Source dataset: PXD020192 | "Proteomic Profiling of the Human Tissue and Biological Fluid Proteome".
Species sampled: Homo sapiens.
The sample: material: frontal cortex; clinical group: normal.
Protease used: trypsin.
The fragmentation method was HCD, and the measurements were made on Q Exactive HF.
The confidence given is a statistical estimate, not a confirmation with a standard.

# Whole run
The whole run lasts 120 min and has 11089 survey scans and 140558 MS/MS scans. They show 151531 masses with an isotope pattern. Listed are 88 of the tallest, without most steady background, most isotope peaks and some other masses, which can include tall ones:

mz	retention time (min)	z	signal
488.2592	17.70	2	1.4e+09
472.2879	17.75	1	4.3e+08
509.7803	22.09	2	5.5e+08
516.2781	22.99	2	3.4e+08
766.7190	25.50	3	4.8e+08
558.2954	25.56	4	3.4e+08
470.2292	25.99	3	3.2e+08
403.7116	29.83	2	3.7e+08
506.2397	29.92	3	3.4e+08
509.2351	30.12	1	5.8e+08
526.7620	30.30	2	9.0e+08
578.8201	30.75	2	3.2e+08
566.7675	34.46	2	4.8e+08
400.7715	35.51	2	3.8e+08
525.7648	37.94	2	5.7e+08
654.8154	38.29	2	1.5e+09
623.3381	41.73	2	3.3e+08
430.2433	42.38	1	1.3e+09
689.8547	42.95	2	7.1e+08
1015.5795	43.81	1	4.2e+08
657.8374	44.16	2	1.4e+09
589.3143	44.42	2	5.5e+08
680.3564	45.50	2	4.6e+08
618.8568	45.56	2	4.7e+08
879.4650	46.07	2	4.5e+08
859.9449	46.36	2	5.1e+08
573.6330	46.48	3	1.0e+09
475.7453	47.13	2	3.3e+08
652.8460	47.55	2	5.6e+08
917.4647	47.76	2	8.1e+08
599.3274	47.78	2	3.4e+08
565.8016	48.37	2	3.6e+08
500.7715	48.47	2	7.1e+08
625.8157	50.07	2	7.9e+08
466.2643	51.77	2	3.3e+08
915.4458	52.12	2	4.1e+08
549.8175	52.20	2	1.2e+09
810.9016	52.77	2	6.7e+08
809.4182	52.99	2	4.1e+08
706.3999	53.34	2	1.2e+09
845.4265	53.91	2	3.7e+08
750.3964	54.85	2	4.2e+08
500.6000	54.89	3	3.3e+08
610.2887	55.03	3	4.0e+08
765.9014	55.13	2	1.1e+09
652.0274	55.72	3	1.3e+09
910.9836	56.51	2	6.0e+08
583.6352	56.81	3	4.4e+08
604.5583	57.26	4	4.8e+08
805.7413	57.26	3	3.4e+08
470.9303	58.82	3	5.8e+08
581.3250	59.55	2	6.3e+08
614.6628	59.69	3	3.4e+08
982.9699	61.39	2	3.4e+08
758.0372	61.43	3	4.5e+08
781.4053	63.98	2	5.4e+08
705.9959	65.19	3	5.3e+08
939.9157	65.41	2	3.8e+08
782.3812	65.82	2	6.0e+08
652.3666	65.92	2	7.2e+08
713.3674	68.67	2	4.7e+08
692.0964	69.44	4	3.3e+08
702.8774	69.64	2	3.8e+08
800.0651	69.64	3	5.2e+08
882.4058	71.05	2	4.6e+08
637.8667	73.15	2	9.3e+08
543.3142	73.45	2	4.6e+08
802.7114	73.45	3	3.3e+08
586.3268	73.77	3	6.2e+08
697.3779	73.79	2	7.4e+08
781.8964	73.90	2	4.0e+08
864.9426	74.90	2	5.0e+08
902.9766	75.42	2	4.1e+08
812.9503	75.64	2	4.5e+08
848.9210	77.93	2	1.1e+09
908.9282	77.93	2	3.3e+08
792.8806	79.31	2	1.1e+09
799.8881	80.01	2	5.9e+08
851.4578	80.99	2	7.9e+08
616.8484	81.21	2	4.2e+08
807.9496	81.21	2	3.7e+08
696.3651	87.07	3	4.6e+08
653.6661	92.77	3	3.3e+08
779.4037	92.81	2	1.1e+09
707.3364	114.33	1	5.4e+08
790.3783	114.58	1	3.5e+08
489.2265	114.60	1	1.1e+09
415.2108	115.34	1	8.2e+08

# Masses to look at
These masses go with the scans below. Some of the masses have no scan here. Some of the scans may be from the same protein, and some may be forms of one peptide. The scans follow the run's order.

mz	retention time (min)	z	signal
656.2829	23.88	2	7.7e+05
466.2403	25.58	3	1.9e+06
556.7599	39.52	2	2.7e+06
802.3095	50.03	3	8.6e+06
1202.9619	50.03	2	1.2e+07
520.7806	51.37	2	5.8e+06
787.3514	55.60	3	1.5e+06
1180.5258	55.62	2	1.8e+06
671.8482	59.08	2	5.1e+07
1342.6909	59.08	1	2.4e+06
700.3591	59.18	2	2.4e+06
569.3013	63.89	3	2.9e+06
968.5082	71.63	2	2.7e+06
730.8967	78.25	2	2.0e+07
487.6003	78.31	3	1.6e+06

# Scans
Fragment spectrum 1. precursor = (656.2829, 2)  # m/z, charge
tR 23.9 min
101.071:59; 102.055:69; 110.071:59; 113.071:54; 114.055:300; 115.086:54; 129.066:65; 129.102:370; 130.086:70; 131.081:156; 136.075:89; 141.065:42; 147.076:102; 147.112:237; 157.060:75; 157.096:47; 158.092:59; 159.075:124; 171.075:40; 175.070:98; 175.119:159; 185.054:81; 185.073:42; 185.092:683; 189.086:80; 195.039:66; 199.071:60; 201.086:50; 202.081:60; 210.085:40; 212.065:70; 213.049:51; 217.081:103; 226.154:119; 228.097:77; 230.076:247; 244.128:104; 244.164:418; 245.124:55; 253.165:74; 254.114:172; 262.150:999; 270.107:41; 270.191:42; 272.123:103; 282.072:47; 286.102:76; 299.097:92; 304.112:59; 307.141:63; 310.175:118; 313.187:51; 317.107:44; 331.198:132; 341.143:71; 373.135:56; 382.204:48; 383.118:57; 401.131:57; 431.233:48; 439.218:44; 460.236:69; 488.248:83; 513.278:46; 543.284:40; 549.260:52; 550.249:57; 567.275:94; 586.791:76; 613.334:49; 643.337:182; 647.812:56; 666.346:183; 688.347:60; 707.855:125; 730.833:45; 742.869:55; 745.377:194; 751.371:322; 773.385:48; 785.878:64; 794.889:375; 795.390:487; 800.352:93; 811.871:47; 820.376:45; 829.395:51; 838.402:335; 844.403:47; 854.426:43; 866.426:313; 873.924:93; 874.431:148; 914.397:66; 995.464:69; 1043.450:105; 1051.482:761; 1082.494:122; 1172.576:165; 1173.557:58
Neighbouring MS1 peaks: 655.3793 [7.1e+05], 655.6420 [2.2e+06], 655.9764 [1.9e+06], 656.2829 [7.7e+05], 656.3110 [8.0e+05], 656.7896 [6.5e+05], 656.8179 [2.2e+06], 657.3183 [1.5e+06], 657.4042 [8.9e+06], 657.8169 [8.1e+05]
Fragment ions: {"147.112": "y1 +K", "310.175": "y2 +Y", "439.218": "y3 +E", "567.275": "y4 +Q", "666.346": "y5 +V", "795.390": "y6 +E", "866.426": "y7 +A", "995.464": "y8 +E", "1082.494": "y9 +S", "230.076": "b2 +DN", "317.107": "b3 +S", "129.102": "y1-H2O", "130.086": "y1-NH3", "549.260": "y4-H2O", "550.249": "y4-NH3", "212.065": "b2-H2O", "213.049": "b2-NH3", "299.097": "b3-H2O", "202.081": "a2", "101.071": "imm(Q)", "102.055": "imm(E)", "136.075": "imm(Y)"}
Rank 1: DNSEAEVQEYK
Confidence in the match: 90%

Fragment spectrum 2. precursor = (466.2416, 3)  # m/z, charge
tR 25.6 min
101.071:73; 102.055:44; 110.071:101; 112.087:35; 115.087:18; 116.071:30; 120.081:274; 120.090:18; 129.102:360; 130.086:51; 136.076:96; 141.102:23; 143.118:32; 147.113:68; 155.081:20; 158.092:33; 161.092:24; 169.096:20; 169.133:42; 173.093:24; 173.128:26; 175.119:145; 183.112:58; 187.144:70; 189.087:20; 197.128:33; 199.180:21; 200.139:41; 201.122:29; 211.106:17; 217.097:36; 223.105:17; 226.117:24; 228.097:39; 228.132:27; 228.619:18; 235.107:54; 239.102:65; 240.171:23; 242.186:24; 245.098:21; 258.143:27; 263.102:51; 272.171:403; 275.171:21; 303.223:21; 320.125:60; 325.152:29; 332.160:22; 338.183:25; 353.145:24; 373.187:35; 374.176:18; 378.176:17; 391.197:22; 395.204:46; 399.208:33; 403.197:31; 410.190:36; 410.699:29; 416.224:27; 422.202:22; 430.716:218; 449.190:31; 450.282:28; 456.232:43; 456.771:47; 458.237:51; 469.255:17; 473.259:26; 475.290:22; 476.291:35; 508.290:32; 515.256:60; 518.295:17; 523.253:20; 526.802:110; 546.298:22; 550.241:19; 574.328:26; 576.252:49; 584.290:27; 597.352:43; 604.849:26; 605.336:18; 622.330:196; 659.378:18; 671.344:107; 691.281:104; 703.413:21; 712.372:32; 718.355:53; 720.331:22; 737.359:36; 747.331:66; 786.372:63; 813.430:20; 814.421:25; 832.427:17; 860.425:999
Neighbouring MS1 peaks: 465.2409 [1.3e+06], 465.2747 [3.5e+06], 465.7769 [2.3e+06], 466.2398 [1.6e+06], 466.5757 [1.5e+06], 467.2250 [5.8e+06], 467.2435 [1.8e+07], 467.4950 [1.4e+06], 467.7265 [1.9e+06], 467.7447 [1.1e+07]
Fragment ions: {"147.113": "y1 +K", "450.282": "y3 +FR", "597.352": "y4 +F", "712.372": "y5 +D", "813.430": "y6 +T", "399.208": "b3 +RQN", "456.232": "b4 +G", "228.619": "b4++", "584.290": "b5 +Q", "129.102": "y1-H2O", "130.086": "y1-NH3", "101.071": "imm(Q)", "112.087": "imm(R-NH3)", "120.081": "imm(F)"}
Rank 1: RQNGQTDFFRK
Confidence in the match: 90%

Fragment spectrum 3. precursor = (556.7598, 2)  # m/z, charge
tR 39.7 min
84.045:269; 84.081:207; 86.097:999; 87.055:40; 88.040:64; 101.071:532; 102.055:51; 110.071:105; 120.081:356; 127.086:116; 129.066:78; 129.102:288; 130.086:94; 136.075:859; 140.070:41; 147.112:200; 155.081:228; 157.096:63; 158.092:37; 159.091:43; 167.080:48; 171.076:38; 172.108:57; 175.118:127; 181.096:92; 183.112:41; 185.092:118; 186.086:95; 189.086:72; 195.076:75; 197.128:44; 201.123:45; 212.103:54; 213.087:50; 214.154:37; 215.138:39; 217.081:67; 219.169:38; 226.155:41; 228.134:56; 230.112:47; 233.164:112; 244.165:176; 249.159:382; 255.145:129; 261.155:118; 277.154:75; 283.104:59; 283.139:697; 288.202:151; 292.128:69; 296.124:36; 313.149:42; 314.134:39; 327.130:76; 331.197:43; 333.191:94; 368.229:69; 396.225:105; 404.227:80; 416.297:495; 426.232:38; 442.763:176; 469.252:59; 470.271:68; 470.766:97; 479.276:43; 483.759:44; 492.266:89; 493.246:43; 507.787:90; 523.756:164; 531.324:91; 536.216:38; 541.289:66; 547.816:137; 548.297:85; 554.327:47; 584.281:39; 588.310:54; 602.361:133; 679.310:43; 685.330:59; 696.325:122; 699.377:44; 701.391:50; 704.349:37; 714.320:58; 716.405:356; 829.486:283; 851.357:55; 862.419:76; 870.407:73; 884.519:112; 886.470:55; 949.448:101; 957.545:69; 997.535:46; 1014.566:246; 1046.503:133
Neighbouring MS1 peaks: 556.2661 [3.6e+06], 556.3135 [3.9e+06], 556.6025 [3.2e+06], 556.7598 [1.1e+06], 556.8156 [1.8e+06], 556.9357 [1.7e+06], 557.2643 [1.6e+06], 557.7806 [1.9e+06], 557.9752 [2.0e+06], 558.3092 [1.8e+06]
Fragment ions: {"175.118": "y1 +R", "469.252": "y3 +FF", "584.281": "y4 +D", "685.330": "y5 +T", "870.407": "y7 +GQ", "158.092": "y1-NH3", "283.104": "b3-NH3", "101.071": "a1", "84.045": "imm(Q-NH3)", "87.055": "imm(N)", "88.040": "imm(D)", "120.081": "imm(F)"}
Rank 1: QNGQTDFFR
Confidence in the match: 90%

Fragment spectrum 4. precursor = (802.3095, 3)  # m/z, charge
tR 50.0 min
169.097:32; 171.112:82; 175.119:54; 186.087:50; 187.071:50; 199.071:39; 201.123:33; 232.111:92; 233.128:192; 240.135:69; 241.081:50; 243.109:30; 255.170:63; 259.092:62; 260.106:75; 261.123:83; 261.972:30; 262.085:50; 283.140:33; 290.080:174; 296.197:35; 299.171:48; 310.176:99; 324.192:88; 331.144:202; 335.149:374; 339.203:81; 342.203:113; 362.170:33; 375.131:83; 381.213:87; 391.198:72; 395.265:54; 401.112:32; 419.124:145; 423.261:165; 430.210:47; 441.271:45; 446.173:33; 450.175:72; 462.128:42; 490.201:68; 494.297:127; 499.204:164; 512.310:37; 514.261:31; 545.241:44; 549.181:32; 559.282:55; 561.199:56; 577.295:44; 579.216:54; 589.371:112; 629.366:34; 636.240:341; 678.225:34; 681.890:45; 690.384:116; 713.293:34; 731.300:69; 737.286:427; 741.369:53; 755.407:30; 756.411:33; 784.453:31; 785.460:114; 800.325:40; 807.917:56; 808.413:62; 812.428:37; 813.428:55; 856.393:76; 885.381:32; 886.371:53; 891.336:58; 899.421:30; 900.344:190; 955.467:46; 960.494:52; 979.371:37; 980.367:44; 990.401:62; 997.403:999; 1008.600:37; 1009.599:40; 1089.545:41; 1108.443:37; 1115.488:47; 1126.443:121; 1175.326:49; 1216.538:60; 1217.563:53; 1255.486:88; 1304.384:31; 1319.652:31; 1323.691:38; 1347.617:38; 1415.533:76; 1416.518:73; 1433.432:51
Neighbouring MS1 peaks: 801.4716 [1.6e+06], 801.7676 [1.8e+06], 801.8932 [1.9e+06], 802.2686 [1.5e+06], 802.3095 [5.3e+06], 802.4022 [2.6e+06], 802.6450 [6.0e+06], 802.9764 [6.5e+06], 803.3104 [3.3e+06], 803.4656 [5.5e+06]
Fragment ions: {"175.119": "y1 +R", "335.149": "y2 +C[Carbamidomethyl]", "450.175": "y3 +D", "579.216": "y4 +E", "636.240": "y5 +G", "737.286": "y6 +T", "900.344": "y7 +Y", "997.403": "y8 +P", "499.204": "y8++", "1126.443": "y9 +E", "1255.486": "y10 +E", "171.112": "b2 +GL", "331.144": "b3 +C[Carbamidomethyl]", "430.210": "b4 +V", "545.241": "b5 +D", "731.300": "b7 +GE", "891.336": "b8 +C[Carbamidomethyl]", "990.401": "b9 +V", "980.367": "y8-NH3", "490.201": "y8-H2O++", "1108.443": "y9-H2O", "713.293": "b7-H2O", "187.071": "internal GE", "232.111": "internal C[Carbamidomethyl]V-CO", "233.128": "internal PY-CO", "241.081": "internal EE-H2O", "259.092": "internal EE", "260.106": "internal C[Carbamidomethyl]V", "261.123": "internal PY", "262.085": "internal EC[Carbamidomethyl]-CO", "290.080": "internal EC[Carbamidomethyl]", "362.170": "internal PYT", "375.131": "internal C[Carbamidomethyl]VD", "401.112": "internal C[Carbamidomethyl]EE-H2O", "419.124": "internal C[Carbamidomethyl]EE", "462.128": "internal DGEC[Carbamidomethyl]", "549.181": "internal EC[Carbamidomethyl]VC[Carbamidomethyl]"}
Rank 1: GLC[Carbamidomethyl]VDGEC[Carbamidomethyl]VC[Carbamidomethyl]EEPYTGEDC[Carbamidomethyl]R
Confidence in the match: 99%
Further peaks fit a co-eluting peptide: NAVTQEFGPVPDTAR (2+), giving b2 186.087, b5 514.261, y5 559.282, y7 755.407, y8 812.428

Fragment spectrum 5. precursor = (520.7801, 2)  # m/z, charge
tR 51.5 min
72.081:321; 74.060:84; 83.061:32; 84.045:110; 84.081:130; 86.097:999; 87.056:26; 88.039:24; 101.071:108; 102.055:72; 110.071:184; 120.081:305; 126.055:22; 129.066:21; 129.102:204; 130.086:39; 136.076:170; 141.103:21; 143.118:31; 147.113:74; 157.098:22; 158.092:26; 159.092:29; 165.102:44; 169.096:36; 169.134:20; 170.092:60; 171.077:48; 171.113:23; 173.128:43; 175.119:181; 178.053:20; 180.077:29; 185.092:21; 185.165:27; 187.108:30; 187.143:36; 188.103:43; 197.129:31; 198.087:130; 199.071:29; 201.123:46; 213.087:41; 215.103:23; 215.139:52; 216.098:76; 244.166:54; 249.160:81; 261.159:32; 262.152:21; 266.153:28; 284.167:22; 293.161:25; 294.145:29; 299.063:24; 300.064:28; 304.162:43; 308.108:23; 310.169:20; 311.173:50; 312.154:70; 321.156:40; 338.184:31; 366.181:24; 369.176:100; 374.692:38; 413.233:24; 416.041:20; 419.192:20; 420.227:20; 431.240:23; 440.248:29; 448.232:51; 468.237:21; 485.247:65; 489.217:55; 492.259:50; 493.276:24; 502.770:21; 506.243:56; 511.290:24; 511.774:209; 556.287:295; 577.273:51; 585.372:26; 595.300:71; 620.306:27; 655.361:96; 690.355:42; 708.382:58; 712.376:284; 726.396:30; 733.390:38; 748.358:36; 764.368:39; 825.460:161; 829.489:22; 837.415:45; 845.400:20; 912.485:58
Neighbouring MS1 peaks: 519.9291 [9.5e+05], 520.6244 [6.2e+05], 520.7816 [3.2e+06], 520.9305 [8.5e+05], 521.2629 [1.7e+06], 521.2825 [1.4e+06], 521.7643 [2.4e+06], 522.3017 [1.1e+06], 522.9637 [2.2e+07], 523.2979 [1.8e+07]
Fragment ions: {"175.119": "y1 +R", "338.184": "y2 +Y", "485.247": "y3 +F", "556.287": "y4 +A", "655.361": "y5 +V", "712.376": "y6 +G", "825.460": "y7 +L", "413.233": "y7++", "912.485": "y8 +S", "216.098": "b2 +QS", "158.092": "y1-NH3", "321.156": "y2-NH3", "448.232": "y8-NH3++", "198.087": "b2-H2O", "199.071": "b2-NH3", "311.173": "b3-H2O", "312.154": "b3-NH3", "369.176": "b4-NH3", "468.237": "b5-NH3", "101.071": "a1", "188.103": "a2", "511.774": "precursor-H2O++", "129.102": "internal GV-CO", "143.118": "internal LG-CO", "157.098": "internal GV", "171.113": "internal LG", "173.128": "internal SL-CO", "201.123": "internal SL", "72.081": "imm(V)", "84.045": "imm(Q-NH3)", "86.097": "imm(L/I)", "120.081": "imm(F)", "136.076": "imm(Y)"}
Rank 1: QSLGVAFYR
Confidence in the match: 99%

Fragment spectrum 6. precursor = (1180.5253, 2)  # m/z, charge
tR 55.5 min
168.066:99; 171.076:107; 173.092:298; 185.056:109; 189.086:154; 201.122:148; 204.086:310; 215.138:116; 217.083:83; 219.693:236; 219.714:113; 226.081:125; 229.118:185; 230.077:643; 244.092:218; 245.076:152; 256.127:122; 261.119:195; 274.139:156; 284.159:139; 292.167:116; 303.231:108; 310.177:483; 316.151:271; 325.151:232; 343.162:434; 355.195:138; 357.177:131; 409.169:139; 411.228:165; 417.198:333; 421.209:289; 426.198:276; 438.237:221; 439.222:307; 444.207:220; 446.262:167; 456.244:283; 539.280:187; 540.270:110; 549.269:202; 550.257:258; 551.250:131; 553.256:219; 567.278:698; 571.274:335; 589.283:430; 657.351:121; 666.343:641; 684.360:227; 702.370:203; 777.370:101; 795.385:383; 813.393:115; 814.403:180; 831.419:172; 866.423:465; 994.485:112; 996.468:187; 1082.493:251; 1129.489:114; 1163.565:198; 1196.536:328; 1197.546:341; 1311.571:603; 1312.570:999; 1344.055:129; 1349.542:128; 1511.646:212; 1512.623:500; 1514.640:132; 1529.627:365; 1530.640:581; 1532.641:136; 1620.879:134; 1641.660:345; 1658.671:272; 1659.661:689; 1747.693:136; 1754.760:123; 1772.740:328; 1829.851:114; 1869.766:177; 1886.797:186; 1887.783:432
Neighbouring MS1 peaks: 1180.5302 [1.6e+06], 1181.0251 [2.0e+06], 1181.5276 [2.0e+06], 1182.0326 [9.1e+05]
Compared with scan 1, this peptide measures about 1048.48 Da heavier. The peaks in common include that scan's y2, y3, y4, y5, y6, y7 and y9.
Fragment ions: {"310.177": "y2 +YK", "439.222": "y3 +E", "567.278": "y4 +Q", "666.343": "y5 +V", "795.385": "y6 +E", "866.423": "y7 +A", "1082.493": "y9 +SE", "1196.536": "y10 +N", "1311.571": "y11 +D", "1529.627": "y12 +W[Dioxidation]", "1658.671": "y13 +E", "1886.797": "y15 +DL", "173.092": "b2 +TA", "274.139": "b3 +T", "589.283": "b6 +SLD", "702.370": "b7 +L", "831.419": "b8 +E", "292.167": "y2-H2O", "421.209": "y3-H2O", "549.269": "y4-H2O", "550.257": "y4-NH3", "777.370": "y6-H2O", "1511.646": "y12-H2O", "1512.623": "y12-NH3", "1641.660": "y13-NH3", "1754.760": "y14-NH3", "1869.766": "y15-NH3", "256.127": "b3-H2O", "343.162": "b4-H2O", "456.244": "b5-H2O", "571.274": "b6-H2O", "684.360": "b7-H2O", "813.393": "b8-H2O", "171.076": "internal TS-H2O", "189.086": "internal TS", "201.122": "internal SL", "217.083": "internal SE", "229.118": "internal LD", "230.077": "internal DN", "316.151": "internal SLD", "357.177": "internal EVQ", "417.198": "internal TSLD", "1197.546": "y10 iso1", "1530.640": "y12 iso1"}
Rank 1: TATSLDLEW[Dioxidation]DNSEAEVQEYK
Confidence in the match: 90%

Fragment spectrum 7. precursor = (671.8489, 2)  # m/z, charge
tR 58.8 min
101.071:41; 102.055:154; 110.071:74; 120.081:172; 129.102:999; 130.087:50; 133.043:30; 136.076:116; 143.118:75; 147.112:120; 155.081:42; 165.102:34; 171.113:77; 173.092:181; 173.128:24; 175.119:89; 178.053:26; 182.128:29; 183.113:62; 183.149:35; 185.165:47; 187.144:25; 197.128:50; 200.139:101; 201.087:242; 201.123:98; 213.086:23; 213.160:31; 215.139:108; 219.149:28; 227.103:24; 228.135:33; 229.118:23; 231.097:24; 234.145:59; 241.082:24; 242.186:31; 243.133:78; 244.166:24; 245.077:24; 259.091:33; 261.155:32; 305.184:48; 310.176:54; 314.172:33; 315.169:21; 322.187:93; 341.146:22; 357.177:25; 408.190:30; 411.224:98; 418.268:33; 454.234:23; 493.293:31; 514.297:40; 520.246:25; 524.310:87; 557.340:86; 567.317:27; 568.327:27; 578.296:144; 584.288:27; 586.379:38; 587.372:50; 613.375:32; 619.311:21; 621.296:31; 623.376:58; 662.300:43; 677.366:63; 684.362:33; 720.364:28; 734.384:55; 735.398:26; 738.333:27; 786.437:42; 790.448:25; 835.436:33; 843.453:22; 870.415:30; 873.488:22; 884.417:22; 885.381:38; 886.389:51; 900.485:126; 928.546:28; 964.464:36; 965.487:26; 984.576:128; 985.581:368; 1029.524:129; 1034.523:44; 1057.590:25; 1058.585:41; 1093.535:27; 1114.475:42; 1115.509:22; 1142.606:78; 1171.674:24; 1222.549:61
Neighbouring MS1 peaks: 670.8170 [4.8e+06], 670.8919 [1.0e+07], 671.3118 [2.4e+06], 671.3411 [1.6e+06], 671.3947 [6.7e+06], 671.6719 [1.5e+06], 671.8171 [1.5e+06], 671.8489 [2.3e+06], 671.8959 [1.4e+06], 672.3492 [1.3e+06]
Fragment ions: {"147.112": "y1 +K", "310.176": "y2 +Y", "411.224": "y3 +T", "524.310": "y4 +L", "623.376": "y5 +V", "786.437": "y6 +Y", "900.485": "y7 +N", "1029.524": "y8 +E", "1142.606": "y9 +I", "201.087": "b2 +AE", "314.172": "b3 +I", "129.102": "y1-H2O", "130.087": "y1-NH3", "173.092": "a2", "357.177": "internal IEN", "102.055": "imm(E)", "136.076": "imm(Y)"}
Rank 1: AEIENYVLTYK
Confidence in the match: 99%

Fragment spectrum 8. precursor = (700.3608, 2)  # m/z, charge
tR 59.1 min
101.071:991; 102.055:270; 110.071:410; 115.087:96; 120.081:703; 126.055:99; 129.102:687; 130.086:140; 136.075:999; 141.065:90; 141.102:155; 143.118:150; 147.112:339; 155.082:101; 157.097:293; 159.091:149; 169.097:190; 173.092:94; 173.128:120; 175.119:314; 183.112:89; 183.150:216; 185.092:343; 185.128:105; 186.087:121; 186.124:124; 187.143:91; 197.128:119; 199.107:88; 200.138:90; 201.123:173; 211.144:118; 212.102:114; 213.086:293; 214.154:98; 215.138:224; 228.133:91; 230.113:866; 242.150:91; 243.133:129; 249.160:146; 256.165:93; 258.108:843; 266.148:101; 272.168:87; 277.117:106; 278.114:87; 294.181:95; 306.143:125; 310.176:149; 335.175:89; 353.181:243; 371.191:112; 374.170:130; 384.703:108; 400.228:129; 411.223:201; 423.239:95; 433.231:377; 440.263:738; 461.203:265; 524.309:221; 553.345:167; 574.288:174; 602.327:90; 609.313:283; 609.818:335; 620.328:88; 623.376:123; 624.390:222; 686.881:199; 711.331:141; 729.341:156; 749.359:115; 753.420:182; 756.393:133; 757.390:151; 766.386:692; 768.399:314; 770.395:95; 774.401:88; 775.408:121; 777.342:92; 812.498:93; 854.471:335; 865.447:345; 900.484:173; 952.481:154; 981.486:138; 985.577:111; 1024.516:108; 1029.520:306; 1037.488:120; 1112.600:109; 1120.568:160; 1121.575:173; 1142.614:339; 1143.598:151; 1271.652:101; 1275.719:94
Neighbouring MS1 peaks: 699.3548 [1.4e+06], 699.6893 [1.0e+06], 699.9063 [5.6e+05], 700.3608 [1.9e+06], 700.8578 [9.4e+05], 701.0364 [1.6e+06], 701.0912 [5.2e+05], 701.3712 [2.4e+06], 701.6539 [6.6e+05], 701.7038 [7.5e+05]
Compared with scan 7, this peptide measures about 57.02 Da heavier. The peaks in common include that scan's y1, y2, y3, y4, y5, y7, y8 and y9. Moved by the same mass: scan 7's b2 to 258.108, b3 to 371.191.
Fragment ions: {"147.112": "y1 +K", "310.176": "y2 +Y", "411.223": "y3 +T", "524.309": "y4 +L", "623.376": "y5 +V", "900.484": "y7 +NY", "1029.520": "y8 +E", "1142.614": "y9 +I", "1271.652": "y10 +E", "258.108": "b2 +[Carbamidomethyl]-AE", "371.191": "b3 +I", "777.342": "b6 +ENY", "129.102": "y1-H2O", "130.086": "y1-NH3", "353.181": "b3-H2O", "101.071": "a1", "230.113": "a2", "102.055": "imm(E)", "136.075": "imm(Y)"}
Rank 1: [Carbamidomethyl]-AEIENYVLTYK
Confidence in the match: 80%

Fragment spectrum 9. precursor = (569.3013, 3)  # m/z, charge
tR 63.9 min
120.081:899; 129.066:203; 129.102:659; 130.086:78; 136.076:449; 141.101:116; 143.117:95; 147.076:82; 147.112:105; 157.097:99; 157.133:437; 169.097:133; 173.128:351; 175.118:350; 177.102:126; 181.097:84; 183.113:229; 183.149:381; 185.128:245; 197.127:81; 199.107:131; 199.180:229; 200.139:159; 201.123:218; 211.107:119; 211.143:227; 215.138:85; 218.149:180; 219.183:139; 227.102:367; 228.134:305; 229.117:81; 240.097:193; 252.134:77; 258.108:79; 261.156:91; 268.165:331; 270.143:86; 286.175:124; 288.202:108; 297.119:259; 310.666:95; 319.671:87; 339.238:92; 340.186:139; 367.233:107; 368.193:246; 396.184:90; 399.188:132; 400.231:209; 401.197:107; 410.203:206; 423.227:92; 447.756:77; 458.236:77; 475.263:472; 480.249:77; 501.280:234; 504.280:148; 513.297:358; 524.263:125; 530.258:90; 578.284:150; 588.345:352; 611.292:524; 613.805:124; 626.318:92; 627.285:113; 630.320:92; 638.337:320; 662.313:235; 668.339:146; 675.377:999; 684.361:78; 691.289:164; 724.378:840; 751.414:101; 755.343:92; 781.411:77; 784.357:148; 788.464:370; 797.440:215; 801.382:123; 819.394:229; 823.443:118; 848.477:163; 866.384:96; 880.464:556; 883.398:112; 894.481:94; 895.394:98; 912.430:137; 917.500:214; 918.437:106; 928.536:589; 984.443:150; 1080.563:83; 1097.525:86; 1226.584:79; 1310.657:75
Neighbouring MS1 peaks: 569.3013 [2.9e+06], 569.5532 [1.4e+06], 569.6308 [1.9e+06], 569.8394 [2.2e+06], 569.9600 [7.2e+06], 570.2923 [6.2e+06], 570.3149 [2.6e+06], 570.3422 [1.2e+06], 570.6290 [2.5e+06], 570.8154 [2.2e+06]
Fragment ions: {"175.118": "y1 +R", "475.263": "y4 +NSV", "588.345": "y5 +L", "675.377": "y6 +S", "788.464": "y7 +I", "917.500": "y8 +E", "1080.563": "y9 +Y", "1310.657": "y11 +TE", "228.134": "b2 +LN", "626.318": "b6", "458.236": "y4-NH3", "211.107": "b2-NH3", "480.249": "b5-NH3", "200.139": "a2", "252.134": "internal PAT-H2O", "270.143": "internal PAT", "399.188": "internal PATE", "691.289": "internal PATEYE", "136.076": "imm(Y)"}
Rank 1: LNPATEYEISLNSVR
Confidence in the match: 90%

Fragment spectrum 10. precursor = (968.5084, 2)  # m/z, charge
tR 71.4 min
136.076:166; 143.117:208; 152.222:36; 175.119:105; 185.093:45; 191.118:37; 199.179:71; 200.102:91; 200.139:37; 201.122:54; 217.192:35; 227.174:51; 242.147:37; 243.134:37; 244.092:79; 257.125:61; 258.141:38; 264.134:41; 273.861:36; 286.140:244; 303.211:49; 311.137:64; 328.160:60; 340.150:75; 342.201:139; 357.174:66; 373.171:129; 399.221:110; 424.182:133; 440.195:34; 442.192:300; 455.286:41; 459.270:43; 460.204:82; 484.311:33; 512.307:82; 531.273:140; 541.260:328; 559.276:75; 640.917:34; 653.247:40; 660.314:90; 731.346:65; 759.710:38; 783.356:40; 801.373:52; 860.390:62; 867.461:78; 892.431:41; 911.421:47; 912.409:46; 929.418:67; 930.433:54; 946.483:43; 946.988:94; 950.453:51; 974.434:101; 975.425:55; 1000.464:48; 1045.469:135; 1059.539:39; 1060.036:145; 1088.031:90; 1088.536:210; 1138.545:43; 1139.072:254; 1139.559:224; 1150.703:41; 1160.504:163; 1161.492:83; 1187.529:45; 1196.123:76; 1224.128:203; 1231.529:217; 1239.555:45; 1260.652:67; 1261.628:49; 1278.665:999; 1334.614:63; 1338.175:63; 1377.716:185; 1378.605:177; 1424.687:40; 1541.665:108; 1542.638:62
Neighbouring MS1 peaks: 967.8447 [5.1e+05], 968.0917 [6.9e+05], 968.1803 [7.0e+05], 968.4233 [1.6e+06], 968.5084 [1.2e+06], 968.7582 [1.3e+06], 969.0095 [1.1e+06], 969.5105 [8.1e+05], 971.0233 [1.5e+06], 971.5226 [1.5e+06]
Fragment ions: {"175.119": "y1 +R", "867.461": "y7", "1278.665": "y11", "286.140": "b2 +[Carbamidomethyl]-LD", "373.171": "b3 +S", "460.204": "b4 +S", "559.276": "b5 +V", "1260.652": "y11-H2O", "1261.628": "y11-NH3", "442.192": "b4-H2O", "541.260": "b5-H2O", "143.117": "a1", "258.141": "a2", "531.273": "a5"}
Rank 1: [Carbamidomethyl]-LDSSVVPNTVTEFTITR
Confidence in the match: 40%

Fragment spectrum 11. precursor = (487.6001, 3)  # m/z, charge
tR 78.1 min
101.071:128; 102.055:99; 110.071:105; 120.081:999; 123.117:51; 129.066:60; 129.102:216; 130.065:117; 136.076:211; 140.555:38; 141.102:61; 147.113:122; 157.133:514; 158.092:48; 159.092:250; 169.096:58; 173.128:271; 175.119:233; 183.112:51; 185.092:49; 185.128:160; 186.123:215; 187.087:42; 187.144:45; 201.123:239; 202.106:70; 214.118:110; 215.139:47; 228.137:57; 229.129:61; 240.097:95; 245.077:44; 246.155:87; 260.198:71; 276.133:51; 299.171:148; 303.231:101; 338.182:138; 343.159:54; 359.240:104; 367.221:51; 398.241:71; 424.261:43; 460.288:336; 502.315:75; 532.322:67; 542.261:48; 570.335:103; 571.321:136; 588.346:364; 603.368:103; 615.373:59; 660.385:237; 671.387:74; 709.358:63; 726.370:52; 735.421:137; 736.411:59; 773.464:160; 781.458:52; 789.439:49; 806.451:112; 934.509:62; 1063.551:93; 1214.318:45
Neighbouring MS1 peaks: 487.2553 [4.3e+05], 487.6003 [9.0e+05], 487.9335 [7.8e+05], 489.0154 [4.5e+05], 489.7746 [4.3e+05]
Fragment ions: {"175.119": "y1 +R", "246.155": "y2 +A", "359.240": "y3 +I", "460.288": "y4 +T", "588.346": "y5 +Q", "735.421": "y6 +F", "806.451": "y7 +A", "934.509": "y8 +Q", "1063.551": "y9 +E", "185.128": "b2 +AI", "299.171": "b3 +N", "398.241": "b4 +V", "158.092": "y1-NH3", "229.129": "y2-NH3", "570.335": "y5-H2O", "571.321": "y5-NH3", "157.133": "a2", "186.123": "internal NV-CO", "187.144": "internal TI-CO", "214.118": "internal NV", "215.139": "internal TI", "276.133": "internal FQ", "343.159": "internal NVE", "101.071": "imm(Q)", "102.055": "imm(E)", "120.081": "imm(F)"}
Rank 1: AINVEQAFQTIAR
Confidence in the match: 99%

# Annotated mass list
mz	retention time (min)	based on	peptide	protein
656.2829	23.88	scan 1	DNSEAEVQEYK	TNR
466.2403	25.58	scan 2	RQNGQTDFFRK	TNR
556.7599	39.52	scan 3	QNGQTDFFR	TNR
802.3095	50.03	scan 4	GLC[Carbamidomethyl]VDGEC[Carbamidomethyl]VC[Carbamidomethyl]EEPYTGEDC[Carbamidomethyl]R	TNR
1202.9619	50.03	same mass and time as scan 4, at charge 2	GLC[Carbamidomethyl]VDGEC[Carbamidomethyl]VC[Carbamidomethyl]EEPYTGEDC[Carbamidomethyl]R	TNR
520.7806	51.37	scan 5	QSLGVAFYR	RAB7A
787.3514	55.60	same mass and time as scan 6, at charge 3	TATSLDLEW[Dioxidation]DNSEAEVQEYK	TNR
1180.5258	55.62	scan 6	TATSLDLEW[Dioxidation]DNSEAEVQEYK	TNR
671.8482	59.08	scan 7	AEIENYVLTYK	TNR
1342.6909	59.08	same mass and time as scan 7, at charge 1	AEIENYVLTYK	TNR
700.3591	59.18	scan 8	[Carbamidomethyl]-AEIENYVLTYK (uncertain)	TNR, if the peptide is right
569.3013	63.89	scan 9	LNPATEYEISLNSVR	TNR
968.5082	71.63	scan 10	[Carbamidomethyl]-LDSSVVPNTVTEFTITR (only a guess)	TNR, if the peptide is right
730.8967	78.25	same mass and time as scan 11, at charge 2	AINVEQAFQTIAR	RAB7A
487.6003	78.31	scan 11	AINVEQAFQTIAR	RAB7A

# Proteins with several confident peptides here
- Scans 1, 2, 3, 4, 6, 7 and 9: 7 peptides of Tenascin-R (TNR, Q92752). These scans cover residues 243-262, 606-625, 923-937, 1066-1076 and 1183-1193 of its 1358 residues. Scans 8 and 10 may belong here too.
- Scans 5 and 11: 2 peptides of Ras-related protein Rab-7a (RAB7A, P51149). These scans cover residues 71-79 and 159-171 of its 207 residues.